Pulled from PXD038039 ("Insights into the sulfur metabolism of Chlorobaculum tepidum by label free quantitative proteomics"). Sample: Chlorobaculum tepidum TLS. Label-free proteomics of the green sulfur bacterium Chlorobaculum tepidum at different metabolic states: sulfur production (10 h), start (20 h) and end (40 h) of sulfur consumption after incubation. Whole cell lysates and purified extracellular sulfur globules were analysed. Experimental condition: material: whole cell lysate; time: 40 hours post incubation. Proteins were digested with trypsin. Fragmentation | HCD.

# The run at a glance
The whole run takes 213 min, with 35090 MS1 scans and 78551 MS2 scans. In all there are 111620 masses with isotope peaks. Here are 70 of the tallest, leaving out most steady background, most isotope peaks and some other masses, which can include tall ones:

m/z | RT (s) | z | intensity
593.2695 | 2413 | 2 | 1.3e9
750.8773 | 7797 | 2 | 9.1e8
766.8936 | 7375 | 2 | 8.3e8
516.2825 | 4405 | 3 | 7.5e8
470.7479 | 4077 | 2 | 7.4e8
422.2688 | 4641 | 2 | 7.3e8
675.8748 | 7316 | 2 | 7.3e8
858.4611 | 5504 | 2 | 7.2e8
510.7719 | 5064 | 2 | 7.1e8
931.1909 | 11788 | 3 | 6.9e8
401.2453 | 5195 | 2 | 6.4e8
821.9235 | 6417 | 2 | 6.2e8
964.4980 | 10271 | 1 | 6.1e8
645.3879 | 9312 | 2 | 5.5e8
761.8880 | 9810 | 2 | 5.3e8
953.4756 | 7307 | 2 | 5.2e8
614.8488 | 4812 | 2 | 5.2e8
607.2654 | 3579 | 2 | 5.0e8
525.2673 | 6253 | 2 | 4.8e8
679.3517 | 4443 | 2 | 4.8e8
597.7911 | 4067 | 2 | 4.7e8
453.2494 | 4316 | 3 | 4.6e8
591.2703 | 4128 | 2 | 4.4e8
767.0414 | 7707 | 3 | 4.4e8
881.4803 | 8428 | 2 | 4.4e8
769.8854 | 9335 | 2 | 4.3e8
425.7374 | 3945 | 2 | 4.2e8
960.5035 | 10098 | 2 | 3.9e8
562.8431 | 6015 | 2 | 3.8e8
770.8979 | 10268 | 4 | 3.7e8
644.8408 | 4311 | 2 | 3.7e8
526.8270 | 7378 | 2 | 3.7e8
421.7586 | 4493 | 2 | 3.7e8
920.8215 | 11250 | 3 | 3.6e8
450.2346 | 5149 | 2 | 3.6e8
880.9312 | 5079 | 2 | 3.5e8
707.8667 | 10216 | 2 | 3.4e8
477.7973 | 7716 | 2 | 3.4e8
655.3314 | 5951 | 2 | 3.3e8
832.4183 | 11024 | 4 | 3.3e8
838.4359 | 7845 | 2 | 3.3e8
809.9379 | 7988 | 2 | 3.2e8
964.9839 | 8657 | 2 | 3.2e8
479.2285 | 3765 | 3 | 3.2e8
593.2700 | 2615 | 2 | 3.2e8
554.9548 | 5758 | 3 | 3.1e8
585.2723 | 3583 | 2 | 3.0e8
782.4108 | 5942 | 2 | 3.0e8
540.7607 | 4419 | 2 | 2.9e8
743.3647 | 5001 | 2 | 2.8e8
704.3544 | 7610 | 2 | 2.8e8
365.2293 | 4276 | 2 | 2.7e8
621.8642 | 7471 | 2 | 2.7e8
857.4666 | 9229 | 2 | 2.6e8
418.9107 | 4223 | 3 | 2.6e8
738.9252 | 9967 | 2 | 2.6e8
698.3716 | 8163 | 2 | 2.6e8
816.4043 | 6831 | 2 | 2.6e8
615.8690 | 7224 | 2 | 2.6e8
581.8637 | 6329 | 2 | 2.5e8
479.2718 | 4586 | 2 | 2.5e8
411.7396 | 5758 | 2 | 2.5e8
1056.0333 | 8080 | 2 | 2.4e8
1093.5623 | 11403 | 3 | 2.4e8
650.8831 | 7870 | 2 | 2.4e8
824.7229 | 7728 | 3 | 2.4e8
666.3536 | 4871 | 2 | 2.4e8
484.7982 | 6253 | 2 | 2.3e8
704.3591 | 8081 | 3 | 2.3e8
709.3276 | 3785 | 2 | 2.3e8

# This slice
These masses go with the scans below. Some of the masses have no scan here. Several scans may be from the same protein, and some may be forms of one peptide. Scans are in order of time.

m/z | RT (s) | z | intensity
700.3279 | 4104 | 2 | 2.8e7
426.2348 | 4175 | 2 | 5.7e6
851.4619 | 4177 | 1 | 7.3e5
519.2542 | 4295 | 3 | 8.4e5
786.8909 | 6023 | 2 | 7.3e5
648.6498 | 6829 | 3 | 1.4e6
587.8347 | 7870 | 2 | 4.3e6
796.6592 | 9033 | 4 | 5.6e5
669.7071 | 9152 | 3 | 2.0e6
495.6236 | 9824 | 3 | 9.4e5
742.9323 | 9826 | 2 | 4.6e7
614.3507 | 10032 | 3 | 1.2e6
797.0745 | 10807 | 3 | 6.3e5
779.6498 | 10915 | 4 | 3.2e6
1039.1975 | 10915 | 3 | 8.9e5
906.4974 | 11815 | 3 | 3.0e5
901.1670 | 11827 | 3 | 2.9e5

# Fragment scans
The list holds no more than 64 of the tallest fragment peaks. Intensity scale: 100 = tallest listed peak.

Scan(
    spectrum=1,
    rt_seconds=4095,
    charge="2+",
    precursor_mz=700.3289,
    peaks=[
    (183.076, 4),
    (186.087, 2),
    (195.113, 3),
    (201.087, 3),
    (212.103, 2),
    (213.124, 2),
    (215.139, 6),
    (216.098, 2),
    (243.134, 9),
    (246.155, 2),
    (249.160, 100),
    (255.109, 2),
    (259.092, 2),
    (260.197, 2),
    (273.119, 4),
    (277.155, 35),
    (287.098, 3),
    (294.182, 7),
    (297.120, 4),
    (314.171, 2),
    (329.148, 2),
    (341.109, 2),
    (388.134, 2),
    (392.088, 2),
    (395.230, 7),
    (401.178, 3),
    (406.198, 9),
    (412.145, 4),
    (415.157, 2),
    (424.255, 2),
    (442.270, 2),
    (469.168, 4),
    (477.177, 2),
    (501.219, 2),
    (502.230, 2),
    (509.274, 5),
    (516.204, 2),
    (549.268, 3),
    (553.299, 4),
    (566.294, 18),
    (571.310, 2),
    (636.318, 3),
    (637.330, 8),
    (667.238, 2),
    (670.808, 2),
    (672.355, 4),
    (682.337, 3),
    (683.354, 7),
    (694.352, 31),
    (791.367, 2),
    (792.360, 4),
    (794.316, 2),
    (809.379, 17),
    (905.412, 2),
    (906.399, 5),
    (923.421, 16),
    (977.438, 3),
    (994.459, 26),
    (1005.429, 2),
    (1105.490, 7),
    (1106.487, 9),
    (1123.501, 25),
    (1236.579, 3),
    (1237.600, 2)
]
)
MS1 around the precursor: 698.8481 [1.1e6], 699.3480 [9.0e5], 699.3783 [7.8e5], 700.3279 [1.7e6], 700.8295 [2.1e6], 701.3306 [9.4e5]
Putative peptide: YLEANDGAGNTFK 99%
Annotated peaks:
ion	m/z
int(EA-H2O)	183.076
int(AN)	186.087
int(EA)	201.087
int(LE-CO)	215.139
int(NT)	216.098
int(LE)	243.134
a2	249.160
int(GNT-H2O)	255.109
int(GNT)	273.119
b2	277.155
int(NDG)	287.098
y2	294.182
int(LEA)	314.171
y3	395.230
b3	406.198
y4	509.274
y5-NH3	549.268
y5	566.294
y6	637.330
y7	694.352
y8-H2O	791.367
y8-NH3	792.360
y8	809.379
y9-H2O	905.412
y9-NH3	906.399
y9	923.421
y10-NH3	977.438
y10	994.459
b10	1005.429
y11-H2O	1105.490
y11-H2O iso1	1106.487
y11	1123.501
y12	1236.579

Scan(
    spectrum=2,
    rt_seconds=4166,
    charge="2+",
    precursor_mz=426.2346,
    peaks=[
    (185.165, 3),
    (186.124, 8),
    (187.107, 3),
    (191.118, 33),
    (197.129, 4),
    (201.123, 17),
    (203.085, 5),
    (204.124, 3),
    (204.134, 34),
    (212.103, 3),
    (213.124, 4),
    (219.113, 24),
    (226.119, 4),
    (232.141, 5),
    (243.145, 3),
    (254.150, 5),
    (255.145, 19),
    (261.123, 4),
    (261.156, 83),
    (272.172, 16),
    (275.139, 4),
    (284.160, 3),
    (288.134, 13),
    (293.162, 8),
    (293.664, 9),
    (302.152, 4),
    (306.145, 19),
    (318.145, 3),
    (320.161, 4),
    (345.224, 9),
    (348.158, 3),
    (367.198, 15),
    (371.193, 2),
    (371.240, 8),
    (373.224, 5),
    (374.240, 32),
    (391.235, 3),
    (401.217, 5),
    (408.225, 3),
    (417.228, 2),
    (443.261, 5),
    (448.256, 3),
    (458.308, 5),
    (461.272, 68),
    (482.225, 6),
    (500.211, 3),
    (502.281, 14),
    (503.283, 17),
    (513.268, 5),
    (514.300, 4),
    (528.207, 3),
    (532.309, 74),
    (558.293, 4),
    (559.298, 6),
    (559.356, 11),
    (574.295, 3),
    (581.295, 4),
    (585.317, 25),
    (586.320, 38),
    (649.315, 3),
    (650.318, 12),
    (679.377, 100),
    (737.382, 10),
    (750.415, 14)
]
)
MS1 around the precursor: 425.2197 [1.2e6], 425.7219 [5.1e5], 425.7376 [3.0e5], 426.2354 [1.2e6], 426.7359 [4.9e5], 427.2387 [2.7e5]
Putative peptide: TAFASLGGK 99%
Annotated peaks:
ion	m/z
y2-H2O	186.124
y2-NH3	187.107
int(AF-CO)	191.118
int(SL)	201.123
y2	204.134
int(AF)	219.113
y3-H2O	243.145
y3	261.156
int(FAS-H2O)	288.134
b3-H2O	302.152
int(FAS)	306.145
b3	320.161
y8-NH3++	367.198
y4	374.240
p-H2O++	417.228
y5-H2O	443.261
y5	461.272
y6-H2O	514.300
y6	532.309
y7	679.377
y8	750.415

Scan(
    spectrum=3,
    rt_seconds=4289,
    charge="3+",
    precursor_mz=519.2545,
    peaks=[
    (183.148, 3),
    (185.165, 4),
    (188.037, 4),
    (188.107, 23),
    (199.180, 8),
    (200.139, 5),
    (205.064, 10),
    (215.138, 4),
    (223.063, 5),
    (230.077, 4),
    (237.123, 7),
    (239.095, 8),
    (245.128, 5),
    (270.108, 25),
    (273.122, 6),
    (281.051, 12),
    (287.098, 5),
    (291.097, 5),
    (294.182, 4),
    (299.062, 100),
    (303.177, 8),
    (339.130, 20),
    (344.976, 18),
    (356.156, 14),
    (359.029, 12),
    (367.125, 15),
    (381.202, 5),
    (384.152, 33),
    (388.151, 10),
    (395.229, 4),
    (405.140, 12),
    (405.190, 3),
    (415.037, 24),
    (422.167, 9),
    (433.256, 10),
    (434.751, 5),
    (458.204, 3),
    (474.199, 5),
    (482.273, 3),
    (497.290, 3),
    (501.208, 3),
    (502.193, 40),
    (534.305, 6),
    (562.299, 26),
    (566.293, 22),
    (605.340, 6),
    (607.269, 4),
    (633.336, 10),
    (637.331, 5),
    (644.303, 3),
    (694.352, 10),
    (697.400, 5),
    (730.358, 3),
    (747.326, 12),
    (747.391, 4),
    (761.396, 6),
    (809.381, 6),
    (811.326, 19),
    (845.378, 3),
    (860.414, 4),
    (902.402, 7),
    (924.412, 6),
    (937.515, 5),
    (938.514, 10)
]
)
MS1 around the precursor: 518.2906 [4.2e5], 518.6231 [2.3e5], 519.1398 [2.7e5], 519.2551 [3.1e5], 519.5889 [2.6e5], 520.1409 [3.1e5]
Compared with scan 1, this peptide measures about 156.10 Da heavier. The peaks in common include that scan's y2, y3, y5, y6, y7 and y8. Moved by the same mass: scan 1's b2 to 433.256 (b3 here), b3 to 562.299 (b4 here).
Putative peptide: RYLEANDGAGNTFK 99%
Annotated peaks:
ion	m/z
y2	294.182
y3	395.229
y8++	405.190
b3	433.256
a4	534.305
b4	562.299
y5	566.293
a5	605.340
b5	633.336
y6	637.331
y7	694.352
b6-NH3	730.358
y8	809.381
b7-NH3	845.378
b8-NH3	902.402

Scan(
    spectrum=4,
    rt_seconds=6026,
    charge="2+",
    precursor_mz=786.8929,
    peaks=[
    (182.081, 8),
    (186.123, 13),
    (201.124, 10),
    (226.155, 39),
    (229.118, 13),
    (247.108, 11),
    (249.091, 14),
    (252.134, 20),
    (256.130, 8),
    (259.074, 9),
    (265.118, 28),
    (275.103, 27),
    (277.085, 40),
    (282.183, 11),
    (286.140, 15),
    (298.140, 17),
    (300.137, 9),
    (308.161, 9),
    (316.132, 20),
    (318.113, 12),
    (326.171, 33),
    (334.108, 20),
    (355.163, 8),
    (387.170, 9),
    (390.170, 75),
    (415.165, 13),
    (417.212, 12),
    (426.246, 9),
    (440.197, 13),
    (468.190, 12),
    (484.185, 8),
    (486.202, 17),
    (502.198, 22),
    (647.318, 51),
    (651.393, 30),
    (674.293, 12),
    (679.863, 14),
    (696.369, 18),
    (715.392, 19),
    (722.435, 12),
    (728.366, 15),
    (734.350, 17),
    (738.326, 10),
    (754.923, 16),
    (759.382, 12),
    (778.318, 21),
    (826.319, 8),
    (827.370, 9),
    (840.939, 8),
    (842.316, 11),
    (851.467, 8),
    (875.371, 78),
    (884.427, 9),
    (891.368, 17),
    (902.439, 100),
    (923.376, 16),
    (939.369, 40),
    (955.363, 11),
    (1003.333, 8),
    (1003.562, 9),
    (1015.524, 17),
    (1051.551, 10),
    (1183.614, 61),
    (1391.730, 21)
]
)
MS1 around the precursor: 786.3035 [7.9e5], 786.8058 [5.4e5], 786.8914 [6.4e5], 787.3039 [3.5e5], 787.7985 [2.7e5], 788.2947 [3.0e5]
Putative peptide: M[Oxidation]EIPAIPASPQGMSK 90%
Annotated peaks:
ion	m/z
a2	249.091
int(PAS)	256.130
b2-H2O	259.074
b2	277.085
int(IPA)	282.183
b3-CH4SO	326.171
b3	390.170
y6	647.318
y7	734.350
y9-H2O	884.427
y9	902.439
y10	1015.524
y12	1183.614
Probably co-isolated: ADM[Oxidation]PAMPPGGMGGGM[Oxidation]Y, charge 2, m/z 786.30; its peaks: y1 182.081, b3 334.108, b5 502.198, y9 842.316, y10 939.369

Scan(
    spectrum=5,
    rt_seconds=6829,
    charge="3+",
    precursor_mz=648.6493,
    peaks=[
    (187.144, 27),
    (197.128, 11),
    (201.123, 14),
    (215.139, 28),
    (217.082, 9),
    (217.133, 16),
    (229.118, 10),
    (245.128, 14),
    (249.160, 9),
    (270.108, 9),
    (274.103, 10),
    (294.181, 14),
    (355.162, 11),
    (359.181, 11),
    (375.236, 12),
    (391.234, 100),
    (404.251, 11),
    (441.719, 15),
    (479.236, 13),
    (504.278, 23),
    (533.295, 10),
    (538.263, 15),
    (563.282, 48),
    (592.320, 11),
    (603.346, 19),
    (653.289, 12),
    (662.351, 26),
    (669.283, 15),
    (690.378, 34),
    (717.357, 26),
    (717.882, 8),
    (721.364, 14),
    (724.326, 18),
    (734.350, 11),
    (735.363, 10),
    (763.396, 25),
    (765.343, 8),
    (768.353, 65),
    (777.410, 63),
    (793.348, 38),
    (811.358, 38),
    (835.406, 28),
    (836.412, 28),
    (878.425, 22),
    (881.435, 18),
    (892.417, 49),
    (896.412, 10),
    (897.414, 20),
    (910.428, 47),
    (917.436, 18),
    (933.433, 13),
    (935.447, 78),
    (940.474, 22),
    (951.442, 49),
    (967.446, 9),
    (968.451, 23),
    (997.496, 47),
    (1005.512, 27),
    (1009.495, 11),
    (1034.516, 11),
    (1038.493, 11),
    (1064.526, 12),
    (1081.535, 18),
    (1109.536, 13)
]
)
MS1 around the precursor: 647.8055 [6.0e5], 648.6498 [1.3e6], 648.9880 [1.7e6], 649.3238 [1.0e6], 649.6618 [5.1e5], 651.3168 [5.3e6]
Putative peptide: GTELHDASVVGDTVGDPFK 99%
Annotated peaks:
ion	m/z
int(TV)	201.123
int(DT)	217.082
int(PF-CO)	217.133
int(PF)	245.128
b3-H2O	270.108
int(DAS)	274.103
y2	294.181
y3	391.234
b5	538.263
y5	563.282
b6	653.289
y6	662.351
b7	724.326
y7	763.396
b16-H2O++	768.353
b8-H2O	793.348
b8	811.358
y8	878.425
b9-H2O	892.417
b9	910.428
y9-H2O	917.436
y9	935.447
b10	1009.495
y10	1034.516
Probably co-isolated: AAQHALENLGYSSVESIR, charge 3, m/z 649.00; its peaks: y3 375.236, b5 479.236, y4 504.278, b6 592.320, y5 603.346, y6 690.378, b7 721.364, y7 777.410, b8 835.406, y8 940.474, y9 997.496, b10 1005.512

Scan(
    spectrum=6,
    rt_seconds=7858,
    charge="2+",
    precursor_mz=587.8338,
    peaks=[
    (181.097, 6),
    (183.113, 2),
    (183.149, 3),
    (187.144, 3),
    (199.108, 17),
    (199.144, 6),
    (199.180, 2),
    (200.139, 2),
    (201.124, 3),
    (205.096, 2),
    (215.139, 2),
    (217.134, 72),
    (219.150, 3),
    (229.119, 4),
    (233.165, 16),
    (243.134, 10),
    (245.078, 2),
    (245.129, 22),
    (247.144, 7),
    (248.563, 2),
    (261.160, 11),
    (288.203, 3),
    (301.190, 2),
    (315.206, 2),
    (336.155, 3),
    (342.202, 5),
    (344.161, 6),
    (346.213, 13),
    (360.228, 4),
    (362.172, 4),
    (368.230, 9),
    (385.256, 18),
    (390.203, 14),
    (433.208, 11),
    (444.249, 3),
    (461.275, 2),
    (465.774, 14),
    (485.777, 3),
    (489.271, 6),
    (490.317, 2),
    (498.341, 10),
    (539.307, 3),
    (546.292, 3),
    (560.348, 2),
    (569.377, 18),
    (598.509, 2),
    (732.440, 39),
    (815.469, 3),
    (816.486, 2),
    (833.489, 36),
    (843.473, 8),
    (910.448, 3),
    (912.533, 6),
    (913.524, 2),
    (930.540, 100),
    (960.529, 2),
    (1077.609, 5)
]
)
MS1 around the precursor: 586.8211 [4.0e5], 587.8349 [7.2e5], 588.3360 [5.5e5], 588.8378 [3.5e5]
Putative peptide: PFPTYAIPLR 99%
Annotated peaks:
ion	m/z
int(PT-H2O)	181.097
int(PT)	199.108
a2	217.134
b2	245.129
y2	288.203
int(TYA)	336.155
int(PTY-H2O)	344.161
int(PTY)	362.172
y3-NH3	368.230
y3	385.256
int(PTYA)	433.208
y8++	465.774
y4	498.341
y9++	539.307
int(PTYAI)	546.292
y5	569.377
y6	732.440
y7	833.489
y8-H2O	912.533
y8	930.540
y9	1077.609

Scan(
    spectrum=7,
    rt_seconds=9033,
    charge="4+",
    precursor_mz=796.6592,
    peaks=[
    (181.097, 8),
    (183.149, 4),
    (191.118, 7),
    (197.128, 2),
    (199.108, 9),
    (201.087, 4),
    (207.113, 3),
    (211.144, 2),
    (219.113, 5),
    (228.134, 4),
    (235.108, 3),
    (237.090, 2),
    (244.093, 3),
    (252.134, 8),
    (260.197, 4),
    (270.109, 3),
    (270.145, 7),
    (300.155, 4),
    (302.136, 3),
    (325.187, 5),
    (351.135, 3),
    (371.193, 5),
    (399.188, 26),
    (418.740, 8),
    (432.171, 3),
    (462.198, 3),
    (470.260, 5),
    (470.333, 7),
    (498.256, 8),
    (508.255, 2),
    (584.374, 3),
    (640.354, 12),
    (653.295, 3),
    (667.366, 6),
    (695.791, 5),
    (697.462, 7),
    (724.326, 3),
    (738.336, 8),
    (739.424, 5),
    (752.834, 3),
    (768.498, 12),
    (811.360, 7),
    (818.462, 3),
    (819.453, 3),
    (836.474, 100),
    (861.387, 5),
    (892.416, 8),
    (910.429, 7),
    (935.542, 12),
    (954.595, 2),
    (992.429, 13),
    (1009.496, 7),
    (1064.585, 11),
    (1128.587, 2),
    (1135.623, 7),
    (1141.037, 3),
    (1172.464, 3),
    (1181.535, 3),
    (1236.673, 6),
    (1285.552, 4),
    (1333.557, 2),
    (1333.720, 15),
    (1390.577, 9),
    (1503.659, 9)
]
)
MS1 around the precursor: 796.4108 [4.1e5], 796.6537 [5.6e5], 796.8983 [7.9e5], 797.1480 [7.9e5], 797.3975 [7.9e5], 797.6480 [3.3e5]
Putative peptide: GTELHDASVVGDTVGDPFKDTSSVALNPIIK with an M+1 precursor 90%
Annotated peaks:
ion	m/z
y2	260.197
b3-H2O	270.109
y4	470.333
y5	584.374
b6	653.295
y6	697.462
b7	724.326
y7	768.498
b8	811.360
b9-H2O	892.416
b9	910.429
y9	954.595
b10	1009.496
y22-NH3++	1128.587
b12	1181.535

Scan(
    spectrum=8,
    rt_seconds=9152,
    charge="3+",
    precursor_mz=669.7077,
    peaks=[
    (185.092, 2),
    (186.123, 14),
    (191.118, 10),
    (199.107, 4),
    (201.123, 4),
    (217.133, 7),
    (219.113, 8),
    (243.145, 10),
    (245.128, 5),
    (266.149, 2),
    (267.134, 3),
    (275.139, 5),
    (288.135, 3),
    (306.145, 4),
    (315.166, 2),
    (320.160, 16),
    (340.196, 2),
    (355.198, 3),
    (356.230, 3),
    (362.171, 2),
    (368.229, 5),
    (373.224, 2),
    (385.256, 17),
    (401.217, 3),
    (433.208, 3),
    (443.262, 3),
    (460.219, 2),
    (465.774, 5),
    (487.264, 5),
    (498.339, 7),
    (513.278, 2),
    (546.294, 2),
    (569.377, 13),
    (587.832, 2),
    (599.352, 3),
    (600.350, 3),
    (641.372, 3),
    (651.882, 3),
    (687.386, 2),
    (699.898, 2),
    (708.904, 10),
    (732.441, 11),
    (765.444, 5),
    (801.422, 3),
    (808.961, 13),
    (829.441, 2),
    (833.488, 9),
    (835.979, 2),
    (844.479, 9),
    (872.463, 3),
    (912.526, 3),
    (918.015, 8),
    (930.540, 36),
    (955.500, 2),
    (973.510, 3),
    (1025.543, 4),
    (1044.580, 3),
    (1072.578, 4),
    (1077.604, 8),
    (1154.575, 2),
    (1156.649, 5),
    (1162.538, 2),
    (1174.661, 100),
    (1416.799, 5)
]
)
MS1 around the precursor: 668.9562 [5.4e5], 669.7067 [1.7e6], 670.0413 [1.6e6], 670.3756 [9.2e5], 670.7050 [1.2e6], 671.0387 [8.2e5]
Compared with scan 6, this peptide measures about 832.45 Da heavier. Shared peaks include that scan's y3, y4, y5, y6, y7, y8, y8++ and y9.
Putative peptide: TAFASLGGKPFPTYAIPLR 99%
Annotated peaks:
ion	m/z
int(GK)	186.123
int(AF-CO)	191.118
int(PT)	199.107
int(SL)	201.123
int(PF-CO)	217.133
int(AF)	219.113
int(GGK)	243.145
int(PF)	245.128
int(FAS-H2O)	288.135
int(FAS)	306.145
int(SLGG)	315.166
b3	320.160
int(GGKP)	340.196
int(LGGK)	356.230
int(PTY)	362.171
y3-NH3	368.229
int(KPF)	373.224
y3	385.256
int(PTYA)	433.208
b5-H2O	460.219
y8++	465.774
y4	498.339
int(PTYAI)	546.294
y5	569.377
y10++	587.832
y11++	651.882
y13-H2O++	699.898
y13++	708.904
y6	732.441
y14++	765.444
y15++	808.961
y7	833.488
y16++	844.479
y8-H2O	912.526
y17++	918.015
y8	930.540
y9	1077.604
y10-H2O	1156.649
y10	1174.661
y13	1416.799

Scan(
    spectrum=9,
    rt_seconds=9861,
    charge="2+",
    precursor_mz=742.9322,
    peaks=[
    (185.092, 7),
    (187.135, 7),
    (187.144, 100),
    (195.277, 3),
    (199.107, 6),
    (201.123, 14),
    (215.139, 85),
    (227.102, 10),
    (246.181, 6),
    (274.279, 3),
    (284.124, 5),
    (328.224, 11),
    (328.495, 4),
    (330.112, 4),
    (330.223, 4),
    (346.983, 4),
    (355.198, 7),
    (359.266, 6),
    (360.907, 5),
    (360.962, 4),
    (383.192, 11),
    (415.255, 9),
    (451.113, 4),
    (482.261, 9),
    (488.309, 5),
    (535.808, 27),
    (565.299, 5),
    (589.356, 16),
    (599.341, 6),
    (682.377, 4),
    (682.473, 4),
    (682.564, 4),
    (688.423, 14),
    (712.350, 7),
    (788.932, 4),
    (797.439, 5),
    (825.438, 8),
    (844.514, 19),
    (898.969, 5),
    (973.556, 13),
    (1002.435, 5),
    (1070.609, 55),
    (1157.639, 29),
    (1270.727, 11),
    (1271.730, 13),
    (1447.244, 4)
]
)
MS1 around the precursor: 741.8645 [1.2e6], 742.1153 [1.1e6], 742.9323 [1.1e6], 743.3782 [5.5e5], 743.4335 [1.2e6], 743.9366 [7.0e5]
Putative peptide: TLLSPEGVVTELVK 99%
Annotated peaks:
ion	m/z
int(SP)	185.092
a2	187.144
int(PE-CO)	199.107
int(LS)	201.123
b2	215.139
int(PE)	227.102
y2	246.181
int(PEG)	284.124
b3	328.224
y3	359.266
int(PEGV)	383.192
b4	415.255
int(PEGVV)	482.261
y4	488.309
y10++	535.808
y5	589.356
y6	688.423
b8	797.439
y8	844.514
y9	973.556
y10	1070.609
y11	1157.639
y12	1270.727
y12 iso1	1271.730

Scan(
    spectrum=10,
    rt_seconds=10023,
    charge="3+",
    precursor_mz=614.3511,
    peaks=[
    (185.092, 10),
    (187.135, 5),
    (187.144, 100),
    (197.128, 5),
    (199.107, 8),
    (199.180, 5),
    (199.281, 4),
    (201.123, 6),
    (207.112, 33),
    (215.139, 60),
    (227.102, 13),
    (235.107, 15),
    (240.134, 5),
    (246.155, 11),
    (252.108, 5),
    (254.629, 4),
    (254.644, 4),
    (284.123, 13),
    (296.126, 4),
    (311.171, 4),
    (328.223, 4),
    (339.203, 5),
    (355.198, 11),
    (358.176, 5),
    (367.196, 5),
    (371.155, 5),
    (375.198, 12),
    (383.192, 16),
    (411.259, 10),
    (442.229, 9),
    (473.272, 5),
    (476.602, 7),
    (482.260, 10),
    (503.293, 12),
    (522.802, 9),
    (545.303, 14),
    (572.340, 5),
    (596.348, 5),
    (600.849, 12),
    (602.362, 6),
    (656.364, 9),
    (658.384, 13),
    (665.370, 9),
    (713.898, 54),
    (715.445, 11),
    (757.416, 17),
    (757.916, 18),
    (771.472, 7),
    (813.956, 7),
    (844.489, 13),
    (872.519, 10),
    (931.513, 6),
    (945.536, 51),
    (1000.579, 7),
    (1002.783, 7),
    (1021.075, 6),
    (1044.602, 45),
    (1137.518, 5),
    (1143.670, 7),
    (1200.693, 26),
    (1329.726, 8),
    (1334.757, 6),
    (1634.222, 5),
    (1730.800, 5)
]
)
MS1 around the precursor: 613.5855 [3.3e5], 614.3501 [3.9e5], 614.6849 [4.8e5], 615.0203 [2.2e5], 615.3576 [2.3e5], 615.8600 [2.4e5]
Against scan 9, this peptide measures about 356.18 Da heavier. Recurring here: that scan's b2 and b3. Shifted by that mass: scan 9's y2 to 602.362 (y5 here), y3 to 715.445 (y6 here), y4 to 844.489 (y7 here), y5 to 945.536 (y8 here), y6 to 1044.602 (y9 here).
Putative peptide: TLLSPEGVVTELVKAER 99%
Annotated peaks:
ion	m/z
int(SP)	185.092
a2	187.144
b2-H2O	197.128
int(PE-CO)	199.107
int(LS)	201.123
b2	215.139
int(PE)	227.102
int(PEG)	284.123
b3	328.223
int(SPEG)	371.155
y3	375.198
int(PEGV)	383.192
int(LLSP)	411.259
y8++	473.272
int(PEGVV)	482.260
y4	503.293
y9++	522.802
y10++	572.340
y11++	600.849
y5	602.362
y12-H2O++	656.364
y12++	665.370
y13++	713.898
y6	715.445
y14++	757.416
y14++ iso1	757.916
y15++	813.956
y7	844.489
y8	945.536
y9	1044.602
y10	1143.670
y11	1200.693
y12	1329.726
Probably co-isolated: YALGSVLNHVM[Oxidation]LHQTIIGLEAR, charge 4, m/z 613.58; its peaks: b2 235.107, y2 246.155, y5 545.303, y6 658.384, y7 771.472, y8 872.519, y9 1000.579

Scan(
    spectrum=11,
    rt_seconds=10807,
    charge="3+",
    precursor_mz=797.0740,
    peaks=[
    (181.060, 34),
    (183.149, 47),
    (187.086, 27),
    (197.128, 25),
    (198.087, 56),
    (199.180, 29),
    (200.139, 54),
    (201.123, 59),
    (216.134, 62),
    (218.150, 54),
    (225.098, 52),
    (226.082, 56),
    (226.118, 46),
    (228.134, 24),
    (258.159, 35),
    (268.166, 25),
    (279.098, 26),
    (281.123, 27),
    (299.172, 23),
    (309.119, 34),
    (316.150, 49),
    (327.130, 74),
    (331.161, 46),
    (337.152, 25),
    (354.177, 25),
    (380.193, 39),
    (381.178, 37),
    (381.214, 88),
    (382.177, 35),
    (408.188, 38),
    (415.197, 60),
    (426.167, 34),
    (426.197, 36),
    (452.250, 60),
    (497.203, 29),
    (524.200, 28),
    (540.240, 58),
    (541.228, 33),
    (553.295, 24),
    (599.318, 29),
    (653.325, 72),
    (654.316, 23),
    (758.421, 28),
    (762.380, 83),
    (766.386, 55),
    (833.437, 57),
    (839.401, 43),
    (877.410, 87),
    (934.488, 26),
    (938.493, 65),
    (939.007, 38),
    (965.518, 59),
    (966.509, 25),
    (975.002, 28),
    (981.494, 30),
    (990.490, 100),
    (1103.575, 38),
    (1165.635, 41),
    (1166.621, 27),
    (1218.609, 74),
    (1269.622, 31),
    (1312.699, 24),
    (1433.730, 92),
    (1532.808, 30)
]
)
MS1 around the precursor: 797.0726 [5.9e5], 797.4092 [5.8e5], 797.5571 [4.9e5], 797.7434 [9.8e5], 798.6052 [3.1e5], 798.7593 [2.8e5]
Putative peptide: QNTVDLWVSKDILDYFAYAK 99%
Annotated peaks:
ion	m/z
y2-H2O	200.139
y2-NH3	201.123
int(SK)	216.134
y2	218.150
b2-H2O	225.098
b2-NH3	226.082
int(DY)	279.098
int(TVD)	316.150
b3-NH3	327.130
int(SKD)	331.161
y3	381.214
int(YFA)	382.177
int(DLW)	415.197
int(DYF)	426.167
b4-NH3	426.197
y4	452.250
int(DYFA)	497.203
b5-H2O	540.240
b5-NH3	541.228
y5	599.318
b6-H2O	653.325
b6-NH3	654.316
y6	762.380
b7-H2O	839.401
y7	877.410
y8	990.490
y9	1103.575
y10	1218.609
b11-NH3	1269.622
y12	1433.730
y13	1532.808

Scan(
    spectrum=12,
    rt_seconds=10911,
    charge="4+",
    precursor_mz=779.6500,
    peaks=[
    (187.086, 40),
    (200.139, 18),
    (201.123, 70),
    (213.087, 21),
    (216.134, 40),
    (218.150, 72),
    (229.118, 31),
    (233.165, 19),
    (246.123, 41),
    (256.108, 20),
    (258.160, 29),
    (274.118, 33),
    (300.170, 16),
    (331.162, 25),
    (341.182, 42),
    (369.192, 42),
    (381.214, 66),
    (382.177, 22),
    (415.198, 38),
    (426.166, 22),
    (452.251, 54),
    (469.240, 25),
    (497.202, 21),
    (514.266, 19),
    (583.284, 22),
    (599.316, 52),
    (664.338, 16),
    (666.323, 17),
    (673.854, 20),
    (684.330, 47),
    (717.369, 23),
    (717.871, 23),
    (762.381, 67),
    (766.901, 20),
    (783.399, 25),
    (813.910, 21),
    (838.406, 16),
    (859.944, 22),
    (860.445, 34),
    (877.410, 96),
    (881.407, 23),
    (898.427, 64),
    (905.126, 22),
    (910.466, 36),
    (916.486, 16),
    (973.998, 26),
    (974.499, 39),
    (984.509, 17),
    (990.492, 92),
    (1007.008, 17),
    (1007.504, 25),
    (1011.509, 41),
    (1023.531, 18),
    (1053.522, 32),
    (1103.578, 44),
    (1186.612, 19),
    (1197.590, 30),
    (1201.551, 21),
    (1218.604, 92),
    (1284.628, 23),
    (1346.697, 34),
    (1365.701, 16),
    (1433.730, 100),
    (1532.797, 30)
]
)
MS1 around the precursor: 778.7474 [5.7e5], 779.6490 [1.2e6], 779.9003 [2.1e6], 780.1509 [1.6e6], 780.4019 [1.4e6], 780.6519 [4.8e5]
Compared with scan 11, this peptide measures about 726.37 Da heavier. Shared peaks include that scan's y5, y6, y7, y8, y9, y10, y12 and y13.
Putative peptide: ISWPDKQNTVDLWVSKDILDYFAYAK 99%
Annotated peaks:
ion	m/z
y2-H2O	200.139
b2	201.123
int(PD)	213.087
int(SK)	216.134
y2	218.150
int(DL)	229.118
int(SW-CO)	246.123
int(SW-H2O)	256.108
int(SW)	274.118
int(LW)	300.170
int(SKD)	331.162
int(PDK)	341.182
b3-H2O	369.192
y3	381.214
int(YFA)	382.177
int(DLW)	415.198
int(DYF)	426.166
y4	452.251
int(PDKQ)	469.240
int(DYFA)	497.202
int(VDLW)	514.266
int(PDKQN)	583.284
y5	599.316
y11++	673.854
int(PDKQNT)	684.330
y12++	717.369
y12++ iso1	717.871
y6	762.381
y13++	766.901
b7-NH3	838.406
y14++	859.944
y14++ iso1	860.445
y7	877.410
y23+++	910.466
y15++	916.486
y16++	973.998
y16++ iso1	974.499
y8	990.492
b17++	1007.008
b17++ iso1	1007.504
y17++	1023.531
y9	1103.578
y10	1218.604
b11	1284.628
y11	1346.697
y12	1433.730
y13	1532.797

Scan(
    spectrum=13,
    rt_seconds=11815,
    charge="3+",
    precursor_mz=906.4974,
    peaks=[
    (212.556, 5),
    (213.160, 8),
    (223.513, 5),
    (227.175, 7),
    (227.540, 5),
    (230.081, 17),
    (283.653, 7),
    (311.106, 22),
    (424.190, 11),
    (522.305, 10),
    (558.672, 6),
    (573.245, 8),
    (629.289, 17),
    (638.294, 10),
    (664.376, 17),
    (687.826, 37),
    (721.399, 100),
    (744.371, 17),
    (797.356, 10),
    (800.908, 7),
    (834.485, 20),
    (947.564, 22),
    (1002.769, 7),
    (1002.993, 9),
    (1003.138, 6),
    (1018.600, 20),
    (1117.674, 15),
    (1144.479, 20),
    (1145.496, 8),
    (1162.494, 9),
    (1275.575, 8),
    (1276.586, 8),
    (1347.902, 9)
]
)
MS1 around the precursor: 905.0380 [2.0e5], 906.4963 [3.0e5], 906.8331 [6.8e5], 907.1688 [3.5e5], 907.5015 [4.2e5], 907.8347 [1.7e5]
Putative peptide: YM[Oxidation]LPFEMFSIVLLVALLGAAYLAR 99%
Annotated peaks:
ion	m/z
int(IV)	213.160
int(LL)	227.175
b2	311.106
b3	424.190
y4	522.305
y6	664.376
y7	721.399
b6	797.356
y8	834.485
y9	947.564
y10	1018.600
y11	1117.674
b9-H2O	1144.479
b9	1162.494
b10	1275.575
b10 iso1	1276.586

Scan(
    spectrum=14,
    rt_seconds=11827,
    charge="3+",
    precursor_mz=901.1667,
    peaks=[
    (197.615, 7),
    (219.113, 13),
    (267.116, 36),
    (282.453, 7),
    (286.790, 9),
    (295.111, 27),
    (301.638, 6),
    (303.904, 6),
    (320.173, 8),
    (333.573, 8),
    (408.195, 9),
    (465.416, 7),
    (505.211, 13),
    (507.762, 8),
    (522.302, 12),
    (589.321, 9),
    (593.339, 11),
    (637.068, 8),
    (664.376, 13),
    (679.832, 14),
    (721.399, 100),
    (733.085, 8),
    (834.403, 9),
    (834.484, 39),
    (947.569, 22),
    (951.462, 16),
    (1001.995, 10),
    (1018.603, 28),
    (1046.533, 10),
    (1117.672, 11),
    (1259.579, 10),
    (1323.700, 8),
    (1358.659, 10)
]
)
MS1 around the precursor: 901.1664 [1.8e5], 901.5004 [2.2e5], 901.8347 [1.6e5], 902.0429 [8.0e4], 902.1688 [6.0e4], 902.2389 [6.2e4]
Compared with scan 13, this peptide measures about 15.99 Da lighter. Recurring here: that scan's y4, y6, y7, y8, y9, y10 and y11. Shifted by that mass: that scan's b2 to 295.111, b3 to 408.195, b10 to 1259.579.
Putative peptide: YMLPFEMFSIVLLVALLGAAYLAR 99%
Annotated peaks:
ion	m/z
a2	267.116
b2	295.111
b3	408.195
int(PFEM)	505.211
y4	522.302
y5	593.339
y6	664.376
y7	721.399
y8	834.484
y9	947.569
y10	1018.603
y11	1117.672
b10	1259.579
b11	1358.659

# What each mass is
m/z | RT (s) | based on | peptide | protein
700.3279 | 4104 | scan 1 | YLEANDGAGNTFK | hppA
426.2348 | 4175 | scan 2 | TAFASLGGK | hppA
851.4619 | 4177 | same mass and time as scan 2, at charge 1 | TAFASLGGK | hppA
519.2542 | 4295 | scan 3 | RYLEANDGAGNTFK | hppA
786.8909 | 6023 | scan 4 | M[Oxidation]EIPAIPASPQGMSK | DUF4412 domain-containing protein (Q8KG59)
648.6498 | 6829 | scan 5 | GTELHDASVVGDTVGDPFK | hppA
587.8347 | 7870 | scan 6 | PFPTYAIPLR | hppA
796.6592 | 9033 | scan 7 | GTELHDASVVGDTVGDPFKDTSSVALNPIIK with an M+1 precursor | hppA
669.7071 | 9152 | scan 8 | TAFASLGGKPFPTYAIPLR | hppA
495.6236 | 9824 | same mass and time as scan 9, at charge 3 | TLLSPEGVVTELVK | DUF4412 domain-containing protein (Q8KG59)
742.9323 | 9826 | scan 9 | TLLSPEGVVTELVK | DUF4412 domain-containing protein (Q8KG59)
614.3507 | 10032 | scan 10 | TLLSPEGVVTELVKAER | DUF4412 domain-containing protein (Q8KG59)
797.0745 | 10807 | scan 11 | QNTVDLWVSKDILDYFAYAK | DUF4412 domain-containing protein (Q8KG59)
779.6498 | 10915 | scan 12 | ISWPDKQNTVDLWVSKDILDYFAYAK | DUF4412 domain-containing protein (Q8KG59)
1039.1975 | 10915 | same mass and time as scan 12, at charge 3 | ISWPDKQNTVDLWVSKDILDYFAYAK | DUF4412 domain-containing protein (Q8KG59)
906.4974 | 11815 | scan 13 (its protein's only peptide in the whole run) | YM[Oxidation]LPFEMFSIVLLVALLGAAYLAR | ndhG (rests on one peptide)
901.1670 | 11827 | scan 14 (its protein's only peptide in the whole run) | YMLPFEMFSIVLLVALLGAAYLAR | ndhG (rests on one peptide)

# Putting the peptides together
- Scans 1, 2, 3, 5, 6, 7 and 8: 7 peptides of K(+)-insensitive pyrophosphate-energized proton pump (hppA, Q8KDT8). These scans cover residues 110-128, 484-497 and 670-700 of its 750 residues.
- Scans 4, 9, 10, 11 and 12: 5 peptides of DUF4412 domain-containing protein (CT0109, Q8KG59). These scans cover residues 153-178, 206-222 and 239-253 of its 273 residues.